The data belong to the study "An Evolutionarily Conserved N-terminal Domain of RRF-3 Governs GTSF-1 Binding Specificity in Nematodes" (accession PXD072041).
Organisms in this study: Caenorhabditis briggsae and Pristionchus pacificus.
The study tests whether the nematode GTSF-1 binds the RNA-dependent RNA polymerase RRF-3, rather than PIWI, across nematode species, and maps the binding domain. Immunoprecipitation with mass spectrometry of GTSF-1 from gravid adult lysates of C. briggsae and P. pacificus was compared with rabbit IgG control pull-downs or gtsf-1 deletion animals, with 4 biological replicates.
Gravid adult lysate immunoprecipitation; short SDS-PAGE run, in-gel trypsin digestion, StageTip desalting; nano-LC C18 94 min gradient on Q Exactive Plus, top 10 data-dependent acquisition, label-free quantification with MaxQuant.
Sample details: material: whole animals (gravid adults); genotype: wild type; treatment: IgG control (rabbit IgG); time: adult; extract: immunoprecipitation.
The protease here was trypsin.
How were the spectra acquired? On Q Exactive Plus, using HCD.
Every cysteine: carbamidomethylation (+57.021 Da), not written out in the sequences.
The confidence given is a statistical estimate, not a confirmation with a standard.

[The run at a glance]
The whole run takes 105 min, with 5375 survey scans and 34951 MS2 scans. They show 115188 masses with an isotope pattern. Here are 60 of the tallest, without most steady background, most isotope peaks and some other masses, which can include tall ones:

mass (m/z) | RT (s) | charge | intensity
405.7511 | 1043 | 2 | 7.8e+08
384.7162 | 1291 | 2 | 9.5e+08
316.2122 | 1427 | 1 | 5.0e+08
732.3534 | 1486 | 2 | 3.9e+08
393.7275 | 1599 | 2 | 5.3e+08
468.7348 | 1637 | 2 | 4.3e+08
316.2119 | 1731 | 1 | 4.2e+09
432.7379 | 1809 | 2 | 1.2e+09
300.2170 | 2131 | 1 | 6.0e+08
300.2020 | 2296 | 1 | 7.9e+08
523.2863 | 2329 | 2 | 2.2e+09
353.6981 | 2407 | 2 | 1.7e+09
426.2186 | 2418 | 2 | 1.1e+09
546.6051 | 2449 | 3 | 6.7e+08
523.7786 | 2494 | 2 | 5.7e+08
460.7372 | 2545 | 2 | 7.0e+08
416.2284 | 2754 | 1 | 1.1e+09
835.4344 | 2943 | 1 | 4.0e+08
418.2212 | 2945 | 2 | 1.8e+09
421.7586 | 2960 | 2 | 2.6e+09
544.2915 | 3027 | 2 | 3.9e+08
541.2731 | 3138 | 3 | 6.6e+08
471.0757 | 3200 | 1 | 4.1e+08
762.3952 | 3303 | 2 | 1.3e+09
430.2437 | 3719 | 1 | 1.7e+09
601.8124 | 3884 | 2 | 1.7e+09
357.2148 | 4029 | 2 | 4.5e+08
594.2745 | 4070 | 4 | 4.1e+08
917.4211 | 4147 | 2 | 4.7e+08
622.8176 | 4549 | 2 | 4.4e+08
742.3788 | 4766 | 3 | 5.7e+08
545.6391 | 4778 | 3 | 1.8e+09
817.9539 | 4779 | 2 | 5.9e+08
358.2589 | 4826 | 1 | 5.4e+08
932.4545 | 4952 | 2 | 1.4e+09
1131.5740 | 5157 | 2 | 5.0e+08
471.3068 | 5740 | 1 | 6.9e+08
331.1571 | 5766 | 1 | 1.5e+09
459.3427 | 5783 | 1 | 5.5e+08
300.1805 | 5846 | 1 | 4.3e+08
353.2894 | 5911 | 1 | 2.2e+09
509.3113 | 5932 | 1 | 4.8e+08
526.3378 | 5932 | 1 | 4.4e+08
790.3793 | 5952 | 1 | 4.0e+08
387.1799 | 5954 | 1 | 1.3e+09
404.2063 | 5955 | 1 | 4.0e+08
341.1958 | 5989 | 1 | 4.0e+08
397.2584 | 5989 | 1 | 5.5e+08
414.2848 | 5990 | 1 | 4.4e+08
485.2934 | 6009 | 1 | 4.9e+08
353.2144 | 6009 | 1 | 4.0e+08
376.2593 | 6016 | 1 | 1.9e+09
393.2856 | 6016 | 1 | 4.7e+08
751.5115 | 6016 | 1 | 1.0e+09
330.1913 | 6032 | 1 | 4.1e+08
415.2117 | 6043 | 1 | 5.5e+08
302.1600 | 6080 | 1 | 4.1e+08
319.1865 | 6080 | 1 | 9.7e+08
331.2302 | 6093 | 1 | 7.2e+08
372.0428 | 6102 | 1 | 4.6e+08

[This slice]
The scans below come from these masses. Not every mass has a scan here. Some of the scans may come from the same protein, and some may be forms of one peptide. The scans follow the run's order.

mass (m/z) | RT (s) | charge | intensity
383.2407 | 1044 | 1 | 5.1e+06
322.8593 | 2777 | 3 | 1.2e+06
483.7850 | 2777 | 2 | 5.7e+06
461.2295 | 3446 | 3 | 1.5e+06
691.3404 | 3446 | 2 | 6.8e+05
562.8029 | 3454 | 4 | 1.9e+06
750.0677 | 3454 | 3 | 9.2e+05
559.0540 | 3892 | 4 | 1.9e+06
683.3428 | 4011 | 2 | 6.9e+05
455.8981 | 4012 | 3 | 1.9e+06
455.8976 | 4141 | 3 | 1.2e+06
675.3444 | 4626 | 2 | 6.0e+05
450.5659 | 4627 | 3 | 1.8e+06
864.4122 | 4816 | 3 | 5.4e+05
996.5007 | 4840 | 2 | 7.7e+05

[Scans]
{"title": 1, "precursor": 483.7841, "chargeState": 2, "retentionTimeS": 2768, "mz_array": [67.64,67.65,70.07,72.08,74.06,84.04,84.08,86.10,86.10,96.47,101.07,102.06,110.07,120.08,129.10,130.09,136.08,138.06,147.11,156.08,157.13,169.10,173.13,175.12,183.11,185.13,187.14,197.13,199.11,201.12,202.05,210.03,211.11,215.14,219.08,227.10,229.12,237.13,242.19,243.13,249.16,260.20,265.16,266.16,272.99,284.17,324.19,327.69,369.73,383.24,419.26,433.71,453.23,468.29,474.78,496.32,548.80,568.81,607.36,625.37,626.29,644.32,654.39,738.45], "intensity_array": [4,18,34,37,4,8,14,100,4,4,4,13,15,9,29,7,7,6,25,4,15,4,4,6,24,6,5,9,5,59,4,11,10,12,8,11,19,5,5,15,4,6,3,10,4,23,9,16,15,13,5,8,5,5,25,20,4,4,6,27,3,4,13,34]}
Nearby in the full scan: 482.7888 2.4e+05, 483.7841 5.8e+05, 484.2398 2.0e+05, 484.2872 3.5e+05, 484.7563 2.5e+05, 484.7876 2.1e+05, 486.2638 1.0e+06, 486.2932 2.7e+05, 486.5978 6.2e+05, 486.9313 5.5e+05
Top candidate: EVLEIVHK
ID confidence: 0.99
Annotation: [(72.08, "V immonium"), (84.04, "E-H2O immonium"), (84.08, "K-NH3 immonium"), (86.10, "L/I immonium"), (102.06, "a1"), (110.07, "H immonium"), (129.10, "y1-H2O"), (130.09, "y1-NH3"), (147.11, "y1"), (201.12, "a2"), (211.11, "b2-H2O"), (215.14, "internal LE-CO"), (229.12, "b2"), (237.13, "internal VH"), (243.13, "internal LE"), (266.16, "y2-H2O"), (284.17, "y2"), (324.19, "b3-H2O"), (369.73, "y6++"), (383.24, "y3"), (419.26, "y7++"), (453.23, "b4-H2O"), (474.78, "precursor-H2O++"), (496.32, "y4"), (607.36, "y5-H2O"), (625.37, "y5"), (738.45, "y6")]

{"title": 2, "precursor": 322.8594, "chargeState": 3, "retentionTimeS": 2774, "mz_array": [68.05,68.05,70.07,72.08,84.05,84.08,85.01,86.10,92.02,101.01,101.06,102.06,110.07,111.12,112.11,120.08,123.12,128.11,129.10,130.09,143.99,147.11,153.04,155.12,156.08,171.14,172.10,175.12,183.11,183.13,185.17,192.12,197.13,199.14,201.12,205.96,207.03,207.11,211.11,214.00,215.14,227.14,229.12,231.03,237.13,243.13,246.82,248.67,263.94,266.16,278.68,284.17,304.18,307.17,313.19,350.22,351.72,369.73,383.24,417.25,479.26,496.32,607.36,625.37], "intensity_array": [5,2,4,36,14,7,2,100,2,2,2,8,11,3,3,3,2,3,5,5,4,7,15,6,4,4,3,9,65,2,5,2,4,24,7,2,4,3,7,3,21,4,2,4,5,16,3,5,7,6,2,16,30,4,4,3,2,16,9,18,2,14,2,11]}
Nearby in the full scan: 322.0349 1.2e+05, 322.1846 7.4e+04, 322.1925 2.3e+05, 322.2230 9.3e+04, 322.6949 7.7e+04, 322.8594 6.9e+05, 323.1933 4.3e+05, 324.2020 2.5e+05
The same neutral mass as scan 1, at another charge and at about the same time. Shared peaks include scan 1's b2, y1, y2, y3, y4, y5 and y6++.
Top candidate: EVLEIVHK
ID confidence: 0.99
Annotation: [(72.08, "V immonium"), (84.05, "E-H2O immonium"), (84.08, "K-NH3 immonium"), (86.10, "L/I immonium"), (102.06, "a1"), (110.07, "H immonium"), (129.10, "y1-H2O"), (130.09, "y1-NH3"), (147.11, "y1"), (192.12, "y3++"), (201.12, "a2"), (211.11, "b2-H2O"), (215.14, "internal LE-CO"), (229.12, "b2"), (237.13, "internal VH"), (243.13, "internal LE"), (246.82, "y6+++"), (248.67, "y4++"), (266.16, "y2-H2O"), (284.17, "y2"), (304.18, "y5-H2O++"), (313.19, "y5++"), (350.22, "internal IVH"), (369.73, "y6++"), (383.24, "y3"), (479.26, "internal EIVH"), (496.32, "y4"), (607.36, "y5-H2O"), (625.37, "y5")]

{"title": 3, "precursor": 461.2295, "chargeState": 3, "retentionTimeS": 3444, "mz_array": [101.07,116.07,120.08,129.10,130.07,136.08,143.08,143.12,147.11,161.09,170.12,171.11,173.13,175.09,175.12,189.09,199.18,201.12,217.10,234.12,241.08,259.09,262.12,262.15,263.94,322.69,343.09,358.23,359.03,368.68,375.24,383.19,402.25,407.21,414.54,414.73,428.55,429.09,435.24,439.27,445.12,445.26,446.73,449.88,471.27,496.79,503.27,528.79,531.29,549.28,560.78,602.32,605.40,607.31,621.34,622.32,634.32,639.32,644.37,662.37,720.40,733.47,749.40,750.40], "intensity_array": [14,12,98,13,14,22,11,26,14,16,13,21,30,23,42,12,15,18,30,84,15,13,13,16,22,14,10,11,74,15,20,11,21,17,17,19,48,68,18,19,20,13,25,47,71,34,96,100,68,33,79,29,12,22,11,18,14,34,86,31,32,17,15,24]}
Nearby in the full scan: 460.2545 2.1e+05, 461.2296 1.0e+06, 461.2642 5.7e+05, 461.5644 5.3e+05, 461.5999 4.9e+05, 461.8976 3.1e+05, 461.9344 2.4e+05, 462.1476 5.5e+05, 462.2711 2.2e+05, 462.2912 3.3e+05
Top candidate: NFDLRPGM(+15.99)IM(+15.99)R
ID confidence: 0.99
Annotation: [(120.08, "F immonium"), (175.12, "y1"), (234.12, "a2"), (262.12, "b2"), (368.68, "y6++"), (414.73, "y7-CH4SO++"), (435.24, "y3"), (446.73, "y7++"), (471.27, "y8-CH4SO++"), (503.27, "y8++"), (528.79, "y9-CH4SO++"), (560.78, "y9++"), (602.32, "y10-CH4SO++"), (634.32, "y10++")]

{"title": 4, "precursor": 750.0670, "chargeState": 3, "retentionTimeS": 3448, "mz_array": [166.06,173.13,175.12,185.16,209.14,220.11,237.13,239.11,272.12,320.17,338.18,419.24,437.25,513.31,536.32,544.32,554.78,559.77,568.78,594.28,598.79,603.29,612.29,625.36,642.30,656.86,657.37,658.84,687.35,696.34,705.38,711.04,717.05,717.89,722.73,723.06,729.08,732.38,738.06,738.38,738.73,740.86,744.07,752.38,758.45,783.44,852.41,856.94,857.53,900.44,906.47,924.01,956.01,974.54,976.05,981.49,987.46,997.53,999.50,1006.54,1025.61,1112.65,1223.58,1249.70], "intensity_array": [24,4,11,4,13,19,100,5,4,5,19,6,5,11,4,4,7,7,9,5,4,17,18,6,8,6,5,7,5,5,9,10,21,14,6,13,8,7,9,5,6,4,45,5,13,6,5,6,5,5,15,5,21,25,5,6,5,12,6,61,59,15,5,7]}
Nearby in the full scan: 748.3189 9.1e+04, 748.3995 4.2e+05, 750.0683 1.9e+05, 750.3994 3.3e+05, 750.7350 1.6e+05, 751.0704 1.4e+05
Top candidate: VHTVVM(+15.99)STQHSPAVTLQQLR
ID confidence: 0.99
Annotation: [(175.12, "y1"), (209.14, "a2"), (237.13, "b2"), (239.11, "internal HT"), (320.17, "b3-H2O"), (338.18, "b3"), (419.24, "b4-H2O"), (437.25, "b4"), (513.31, "y9++"), (536.32, "b5"), (544.32, "y4"), (559.77, "b10-H2O++"), (568.78, "b10++"), (603.29, "b11-H2O++"), (612.29, "b11++"), (625.36, "y11++"), (696.34, "b13++"), (717.05, "y19+++"), (744.07, "precursor-H2O+++"), (752.38, "b7-H2O"), (758.45, "y6"), (856.94, "y15++"), (857.53, "y7"), (906.47, "y16++"), (924.01, "y17-CH4SO++"), (956.01, "y17++"), (974.54, "y18-CH4SO++"), (981.49, "b9-H2O"), (997.53, "y18-H2O++"), (999.50, "b9"), (1006.54, "y18++"), (1025.61, "y9"), (1112.65, "y10"), (1223.58, "b11"), (1249.70, "y11")]

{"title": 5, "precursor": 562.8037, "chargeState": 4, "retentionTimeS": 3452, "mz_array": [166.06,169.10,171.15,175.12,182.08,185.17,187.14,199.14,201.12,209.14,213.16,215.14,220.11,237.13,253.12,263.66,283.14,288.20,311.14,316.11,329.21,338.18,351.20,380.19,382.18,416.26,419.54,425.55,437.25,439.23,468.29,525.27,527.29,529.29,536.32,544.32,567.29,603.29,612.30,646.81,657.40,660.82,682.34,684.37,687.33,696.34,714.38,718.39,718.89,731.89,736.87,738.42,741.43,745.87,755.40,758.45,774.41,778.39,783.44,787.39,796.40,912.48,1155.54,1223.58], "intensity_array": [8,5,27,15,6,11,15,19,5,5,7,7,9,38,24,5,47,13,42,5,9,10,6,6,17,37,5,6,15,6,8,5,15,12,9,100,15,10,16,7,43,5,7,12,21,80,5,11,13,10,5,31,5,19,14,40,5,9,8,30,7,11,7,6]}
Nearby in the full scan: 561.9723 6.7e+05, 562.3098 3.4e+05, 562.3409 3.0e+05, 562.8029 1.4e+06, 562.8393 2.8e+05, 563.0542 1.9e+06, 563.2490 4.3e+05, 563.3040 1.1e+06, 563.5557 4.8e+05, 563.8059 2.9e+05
Same neutral mass as scan 4, at another charge and at about the same time. Shared peaks include that scan's b4, b5, b11, b11++, b13++, y1, y4 and y6.
Top candidate: VHTVVM(+15.99)STQHSPAVTLQQLR
ID confidence: 0.99
Annotation: [(169.10, "internal PA"), (171.15, "internal VV-CO"), (175.12, "y1"), (187.14, "internal TL-CO"), (199.14, "internal VV"), (201.12, "internal TV"), (209.14, "a2"), (215.14, "internal TL"), (237.13, "b2"), (288.20, "y2"), (329.21, "y5++"), (338.18, "b3"), (416.26, "y3"), (437.25, "b4"), (527.29, "y4-NH3"), (536.32, "b5"), (544.32, "y4"), (603.29, "b11-H2O++"), (612.30, "b11++"), (657.40, "y5"), (660.82, "b12++"), (687.33, "b13-H2O++"), (696.34, "b13++"), (736.87, "b14-H2O++"), (741.43, "y6-NH3"), (745.87, "b14++"), (758.45, "y6"), (787.39, "b15-H2O++"), (796.40, "b15++"), (1223.58, "b11")]

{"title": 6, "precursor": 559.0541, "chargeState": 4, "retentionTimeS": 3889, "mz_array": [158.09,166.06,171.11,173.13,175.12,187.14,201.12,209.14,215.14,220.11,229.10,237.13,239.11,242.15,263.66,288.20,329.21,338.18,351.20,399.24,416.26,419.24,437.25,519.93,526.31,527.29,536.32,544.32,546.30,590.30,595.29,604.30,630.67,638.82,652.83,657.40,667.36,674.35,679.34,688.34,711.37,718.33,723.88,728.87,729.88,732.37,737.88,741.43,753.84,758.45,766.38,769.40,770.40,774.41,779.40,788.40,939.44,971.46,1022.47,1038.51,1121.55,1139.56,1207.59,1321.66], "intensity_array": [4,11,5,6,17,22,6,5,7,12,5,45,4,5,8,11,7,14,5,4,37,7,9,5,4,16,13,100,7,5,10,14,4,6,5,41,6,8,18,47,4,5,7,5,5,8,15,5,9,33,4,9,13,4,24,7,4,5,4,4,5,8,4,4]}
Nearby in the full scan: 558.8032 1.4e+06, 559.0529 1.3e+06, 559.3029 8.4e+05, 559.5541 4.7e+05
Top candidate: VHTVVMSTQHSPAVTLQQLR selected as M+1
ID confidence: 0.99
Annotation: [(158.09, "y1-NH3"), (171.11, "internal AV"), (173.13, "internal TV-CO"), (175.12, "y1"), (187.14, "internal TL-CO"), (201.12, "internal TV"), (209.14, "a2"), (215.14, "internal TL"), (237.13, "b2"), (239.11, "internal HT"), (242.15, "internal LQ"), (288.20, "y2"), (329.21, "y5++"), (338.18, "b3"), (399.24, "y3-NH3"), (416.26, "y3"), (419.24, "b4-H2O"), (437.25, "b4"), (526.31, "y4-H2O"), (527.29, "y4-NH3"), (536.32, "b5"), (544.32, "y4"), (595.29, "b11-H2O++"), (604.30, "b11++"), (652.83, "b12++"), (657.40, "y5"), (667.36, "b6"), (679.34, "b13-H2O++"), (688.34, "b13++"), (728.87, "b14-H2O++"), (737.88, "b14++"), (741.43, "y6-NH3"), (758.45, "y6"), (779.40, "b15-H2O++"), (788.40, "b15++"), (1207.59, "b11")]

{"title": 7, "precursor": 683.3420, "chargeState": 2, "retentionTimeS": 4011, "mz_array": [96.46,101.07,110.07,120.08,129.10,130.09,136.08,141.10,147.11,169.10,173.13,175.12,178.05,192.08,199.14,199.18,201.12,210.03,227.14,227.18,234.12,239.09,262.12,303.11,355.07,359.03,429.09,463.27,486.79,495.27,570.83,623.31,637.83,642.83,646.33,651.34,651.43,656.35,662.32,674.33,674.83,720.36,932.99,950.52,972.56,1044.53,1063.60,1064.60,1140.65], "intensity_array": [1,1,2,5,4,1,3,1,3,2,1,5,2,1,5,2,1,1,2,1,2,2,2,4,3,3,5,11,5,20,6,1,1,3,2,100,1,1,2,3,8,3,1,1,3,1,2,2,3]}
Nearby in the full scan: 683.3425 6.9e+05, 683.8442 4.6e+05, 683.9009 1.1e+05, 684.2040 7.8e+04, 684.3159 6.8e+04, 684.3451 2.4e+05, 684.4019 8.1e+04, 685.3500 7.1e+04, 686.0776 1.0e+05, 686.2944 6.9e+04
Compared with scan 3, this peptide measures about 16.00 Da lighter. The peaks in common include that scan's b2 and y1. Moved by the same mass, divided by the ion's charge: that scan's y8++ to 495.27.
Top candidate: NFDLRPGMIM(+15.99)R
ID confidence: 0.90
Also possible: NFDLRPGM(+15.99)IMR (0.05)
Too few site-determining ions to place the modification firmly.
Annotation under the best match: [(120.08, "F immonium"), (175.12, "y1"), (234.12, "a2"), (262.12, "b2"), (463.27, "y8-CH4SO++"), (495.27, "y8++"), (623.31, "y5"), (646.33, "b5"), (651.34, "precursor-CH4SO++"), (656.35, "y6-CH4SO"), (674.33, "precursor-H2O++"), (674.83, "precursor-NH3++"), (720.36, "y6"), (1044.53, "b9")]

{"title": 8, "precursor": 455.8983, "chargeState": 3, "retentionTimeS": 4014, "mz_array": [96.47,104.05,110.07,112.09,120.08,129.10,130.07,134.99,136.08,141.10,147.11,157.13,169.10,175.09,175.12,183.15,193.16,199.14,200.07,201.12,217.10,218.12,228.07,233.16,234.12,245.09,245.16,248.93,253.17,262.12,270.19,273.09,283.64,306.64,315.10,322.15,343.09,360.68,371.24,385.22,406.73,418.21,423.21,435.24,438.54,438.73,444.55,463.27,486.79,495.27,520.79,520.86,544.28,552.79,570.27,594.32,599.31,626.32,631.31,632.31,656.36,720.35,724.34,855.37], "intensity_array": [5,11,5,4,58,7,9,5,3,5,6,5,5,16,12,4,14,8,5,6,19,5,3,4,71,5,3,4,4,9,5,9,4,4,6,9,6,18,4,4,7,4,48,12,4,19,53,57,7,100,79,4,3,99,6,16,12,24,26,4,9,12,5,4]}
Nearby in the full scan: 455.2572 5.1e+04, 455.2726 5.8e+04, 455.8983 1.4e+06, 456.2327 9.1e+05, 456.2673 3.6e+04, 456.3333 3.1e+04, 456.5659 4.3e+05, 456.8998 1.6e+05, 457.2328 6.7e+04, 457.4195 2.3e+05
Same neutral mass as scan 7, at another charge and at about the same time. Recurring here: scan 7's b2, y1, y6 and y8++.
Top candidate: NFDLRPGMIM(+15.99)R
ID confidence: 0.99
Annotation: [(104.05, "M immonium"), (112.09, "R-NH3 immonium"), (120.08, "F immonium"), (175.12, "y1"), (218.12, "y3++"), (234.12, "a2"), (245.09, "b2-NH3"), (262.12, "b2"), (270.19, "internal LR"), (283.64, "y4++"), (322.15, "y2"), (360.68, "y6++"), (371.24, "y3-CH4SO"), (385.22, "internal DLR"), (406.73, "y7-CH4SO++"), (418.21, "y3-NH3"), (435.24, "y3"), (438.73, "y7++"), (463.27, "y8-CH4SO++"), (495.27, "y8++"), (520.79, "y9-CH4SO++"), (544.28, "y9-NH3++"), (552.79, "y9++"), (594.32, "y10-CH4SO++"), (626.32, "y10++"), (656.36, "y6-CH4SO"), (720.35, "y6")]

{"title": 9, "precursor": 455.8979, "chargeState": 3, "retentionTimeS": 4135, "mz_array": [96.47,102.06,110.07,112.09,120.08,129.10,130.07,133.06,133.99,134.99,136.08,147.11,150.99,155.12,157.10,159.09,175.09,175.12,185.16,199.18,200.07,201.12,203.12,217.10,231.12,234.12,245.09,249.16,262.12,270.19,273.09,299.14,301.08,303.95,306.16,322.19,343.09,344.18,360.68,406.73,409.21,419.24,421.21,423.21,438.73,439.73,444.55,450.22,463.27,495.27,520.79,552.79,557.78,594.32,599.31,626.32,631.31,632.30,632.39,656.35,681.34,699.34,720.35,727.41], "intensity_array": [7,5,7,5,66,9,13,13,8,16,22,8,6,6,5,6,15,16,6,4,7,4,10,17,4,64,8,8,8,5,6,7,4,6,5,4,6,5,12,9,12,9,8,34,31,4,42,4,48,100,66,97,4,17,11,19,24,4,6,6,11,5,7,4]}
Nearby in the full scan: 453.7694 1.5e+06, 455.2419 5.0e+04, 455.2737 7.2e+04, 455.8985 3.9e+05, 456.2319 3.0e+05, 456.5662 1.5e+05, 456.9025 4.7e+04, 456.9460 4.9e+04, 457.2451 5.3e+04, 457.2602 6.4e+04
Same precursor as scan 8, but 2 min later. A modification may sit on another residue here, which would move the fragments between the two sites. Recurring here: that scan's b2, y1, y6, y6++, y7++, y8++, y9++ and y10++.
Top candidate: NFDLRPGM(+15.99)IMR
ID confidence: 0.98
Annotation: [(112.09, "R-NH3 immonium"), (120.08, "F immonium"), (175.12, "y1"), (234.12, "a2"), (245.09, "b2-NH3"), (262.12, "b2"), (270.19, "internal LR"), (306.16, "y2"), (360.68, "y6++"), (406.73, "y7-CH4SO++"), (419.24, "y3"), (438.73, "y7++"), (450.22, "precursor-NH3+++"), (463.27, "y8-CH4SO++"), (495.27, "y8++"), (520.79, "y9-CH4SO++"), (552.79, "y9++"), (594.32, "y10-CH4SO++"), (626.32, "y10++"), (656.35, "y6-CH4SO"), (720.35, "y6")]

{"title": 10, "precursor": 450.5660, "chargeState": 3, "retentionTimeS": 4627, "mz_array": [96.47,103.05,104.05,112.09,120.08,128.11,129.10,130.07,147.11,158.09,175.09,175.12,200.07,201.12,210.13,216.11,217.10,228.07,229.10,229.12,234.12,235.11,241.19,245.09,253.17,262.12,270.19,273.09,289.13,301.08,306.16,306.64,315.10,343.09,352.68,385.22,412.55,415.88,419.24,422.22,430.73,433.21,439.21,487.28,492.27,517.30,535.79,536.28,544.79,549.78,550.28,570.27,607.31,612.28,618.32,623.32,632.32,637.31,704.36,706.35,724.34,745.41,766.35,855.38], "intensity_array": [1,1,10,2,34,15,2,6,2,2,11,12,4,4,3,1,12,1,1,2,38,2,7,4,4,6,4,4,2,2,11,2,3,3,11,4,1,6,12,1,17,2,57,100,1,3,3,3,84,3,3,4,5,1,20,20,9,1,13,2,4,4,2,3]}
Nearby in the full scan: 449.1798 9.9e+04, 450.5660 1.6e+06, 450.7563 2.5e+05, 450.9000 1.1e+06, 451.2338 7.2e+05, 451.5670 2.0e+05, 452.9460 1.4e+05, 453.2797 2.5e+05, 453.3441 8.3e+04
Against scan 7, the neutral mass is about 15.99 Da lighter. The peaks in common include scan 7's b2 and y1. Moved by the same mass, divided by the ion's charge: scan 7's y5 to 607.31, y6 to 704.36, y8++ to 487.28.
Top candidate: NFDLRPGMIMR
ID confidence: 0.99
Annotation: [(104.05, "M immonium"), (112.09, "R-NH3 immonium"), (120.08, "F immonium"), (158.09, "y1-NH3"), (175.12, "y1"), (201.12, "internal DL-CO"), (210.13, "y3++"), (229.12, "internal DL"), (234.12, "a2"), (245.09, "b2-NH3"), (262.12, "b2"), (270.19, "internal LR"), (289.13, "y2-NH3"), (306.16, "y2"), (352.68, "y6++"), (385.22, "internal DLR"), (412.55, "y10+++"), (419.24, "y3"), (422.22, "y7-NH3++"), (430.73, "y7++"), (487.28, "y8++"), (535.79, "y9-H2O++"), (536.28, "y9-NH3++"), (544.79, "y9++"), (550.28, "y4"), (607.31, "y5"), (618.32, "y10++"), (704.36, "y6")]

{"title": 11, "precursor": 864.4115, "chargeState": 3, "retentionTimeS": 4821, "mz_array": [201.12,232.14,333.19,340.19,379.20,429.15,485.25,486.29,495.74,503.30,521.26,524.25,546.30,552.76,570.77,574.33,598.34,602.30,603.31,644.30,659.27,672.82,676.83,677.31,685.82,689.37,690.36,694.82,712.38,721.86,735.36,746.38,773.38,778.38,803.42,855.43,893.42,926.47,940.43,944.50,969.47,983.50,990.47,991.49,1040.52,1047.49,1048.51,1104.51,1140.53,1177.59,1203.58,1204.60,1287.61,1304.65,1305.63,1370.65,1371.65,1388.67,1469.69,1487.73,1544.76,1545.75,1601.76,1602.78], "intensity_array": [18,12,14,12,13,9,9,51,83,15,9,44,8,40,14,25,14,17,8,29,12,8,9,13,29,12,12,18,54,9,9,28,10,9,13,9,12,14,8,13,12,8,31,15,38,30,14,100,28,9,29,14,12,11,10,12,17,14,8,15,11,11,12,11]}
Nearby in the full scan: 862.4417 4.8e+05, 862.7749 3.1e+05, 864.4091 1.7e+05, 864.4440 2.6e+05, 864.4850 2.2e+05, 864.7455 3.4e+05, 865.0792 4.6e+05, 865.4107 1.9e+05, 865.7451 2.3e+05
Top candidate: TVFHLNPCGNFTVGGPM(+15.99)GDAGLTGR
ID confidence: 0.99
Annotation: [(201.12, "b2"), (232.14, "y2"), (333.19, "y3"), (429.15, "internal NPCG"), (485.25, "b4"), (495.74, "y10++"), (503.30, "y5"), (524.25, "y11++"), (552.76, "y12++"), (570.77, "b10++"), (574.33, "y6"), (598.34, "b5"), (602.30, "y13++"), (644.30, "b11++"), (685.82, "b12-H2O++"), (689.37, "y7"), (694.82, "b12++"), (712.38, "b6"), (735.36, "b13-H2O++"), (746.38, "y8"), (893.42, "y9"), (926.47, "y10-CH4SO"), (940.43, "y19++"), (969.47, "b8"), (983.50, "y11-CH4SO"), (990.47, "y10"), (1040.52, "y12-CH4SO"), (1047.49, "y11"), (1104.51, "y12"), (1140.53, "b10"), (1203.58, "y13"), (1287.61, "b11"), (1304.65, "y14"), (1370.65, "b12-H2O"), (1371.65, "b12-H2O iso1"), (1388.67, "b12"), (1469.69, "b13-H2O"), (1487.73, "b13"), (1544.76, "b14"), (1545.75, "b14 iso1"), (1601.76, "b15")]

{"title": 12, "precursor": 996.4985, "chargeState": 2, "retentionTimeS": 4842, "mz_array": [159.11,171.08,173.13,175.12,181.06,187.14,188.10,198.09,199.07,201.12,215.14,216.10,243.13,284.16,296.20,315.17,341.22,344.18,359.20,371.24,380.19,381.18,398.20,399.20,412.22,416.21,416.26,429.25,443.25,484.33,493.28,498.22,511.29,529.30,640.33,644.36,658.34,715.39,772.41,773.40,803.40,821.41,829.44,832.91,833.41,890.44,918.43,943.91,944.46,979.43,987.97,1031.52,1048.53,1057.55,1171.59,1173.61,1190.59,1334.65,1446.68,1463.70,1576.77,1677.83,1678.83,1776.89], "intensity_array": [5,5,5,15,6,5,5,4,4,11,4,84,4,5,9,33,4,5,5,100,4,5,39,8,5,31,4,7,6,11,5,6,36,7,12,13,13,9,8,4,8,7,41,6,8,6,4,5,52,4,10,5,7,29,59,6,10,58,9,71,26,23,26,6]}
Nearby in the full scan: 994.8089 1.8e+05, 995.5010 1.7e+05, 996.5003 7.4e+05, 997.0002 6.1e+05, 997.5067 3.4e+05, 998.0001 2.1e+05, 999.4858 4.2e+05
Top candidate: SQVTIEYNLDGGACIPVR
ID confidence: 0.99
Annotation: [(173.13, "internal VT-CO"), (175.12, "y1"), (187.14, "internal TI-CO"), (188.10, "a2"), (198.09, "b2-H2O"), (199.07, "b2-NH3"), (201.12, "internal VT"), (215.14, "internal TI"), (216.10, "b2"), (243.13, "internal IE"), (315.17, "b3"), (344.18, "internal TIE"), (371.24, "y3"), (398.20, "b4-H2O"), (416.21, "b4"), (443.25, "internal VTIE"), (484.33, "y4"), (511.29, "b5-H2O"), (529.30, "b5"), (640.33, "b6-H2O"), (644.36, "y5"), (658.34, "b6"), (715.39, "y6"), (772.41, "y7"), (803.40, "b7-H2O"), (821.41, "b7"), (829.44, "y8"), (918.43, "b8-NH3"), (944.46, "y9"), (1048.53, "b9"), (1057.55, "y10"), (1171.59, "y11"), (1334.65, "y12"), (1446.68, "y13-NH3"), (1463.70, "y13"), (1576.77, "y14"), (1677.83, "y15"), (1678.83, "y15 iso1"), (1776.89, "y16")]

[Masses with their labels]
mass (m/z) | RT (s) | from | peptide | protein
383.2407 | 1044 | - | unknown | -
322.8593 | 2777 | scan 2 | EVLEIVHK | S-adenosylmethionine synthase (A0A2A6BEC4)
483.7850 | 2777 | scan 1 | EVLEIVHK | S-adenosylmethionine synthase (A0A2A6BEC4)
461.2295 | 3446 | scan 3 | NFDLRPGM(+15.99)IM(+15.99)R | S-adenosylmethionine synthase (A0A2A6BEC4)
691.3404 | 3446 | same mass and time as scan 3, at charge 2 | NFDLRPGM(+15.99)IM(+15.99)R | S-adenosylmethionine synthase (A0A2A6BEC4)
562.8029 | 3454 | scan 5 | VHTVVM(+15.99)STQHSPAVTLQQLR | S-adenosylmethionine synthase (A0A2A6BEC4)
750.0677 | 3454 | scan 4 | VHTVVM(+15.99)STQHSPAVTLQQLR | S-adenosylmethionine synthase (A0A2A6BEC4)
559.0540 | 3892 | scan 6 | VHTVVMSTQHSPAVTLQQLR selected as M+1 | S-adenosylmethionine synthase (A0A2A6BEC4)
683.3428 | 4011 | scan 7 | NFDLRPGMIM(+15.99)R (site uncertain) | S-adenosylmethionine synthase (A0A2A6BEC4)
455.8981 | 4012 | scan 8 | NFDLRPGMIM(+15.99)R | S-adenosylmethionine synthase (A0A2A6BEC4)
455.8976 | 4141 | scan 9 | NFDLRPGM(+15.99)IMR | S-adenosylmethionine synthase (A0A2A6BEC4)
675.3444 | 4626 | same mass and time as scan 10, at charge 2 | NFDLRPGMIMR | S-adenosylmethionine synthase (A0A2A6BEC4)
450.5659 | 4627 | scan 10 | NFDLRPGMIMR | S-adenosylmethionine synthase (A0A2A6BEC4)
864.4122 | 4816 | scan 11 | TVFHLNPCGNFTVGGPM(+15.99)GDAGLTGR | S-adenosylmethionine synthase (A0A2A6BEC4)
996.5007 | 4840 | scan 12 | SQVTIEYNLDGGACIPVR | S-adenosylmethionine synthase (A0A2A6BEC4)

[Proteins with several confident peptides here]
- Scans 1, 2, 3, 4, 5, 6, 7, 8, 9, 10, 11 and 12: 5 peptides of S-adenosylmethionine synthase (WBGene00092819, A0A2A6BEC4, Pristionchus pacificus). These scans cover residues 170-207, 228-252 and 332-350 of its 405 residues.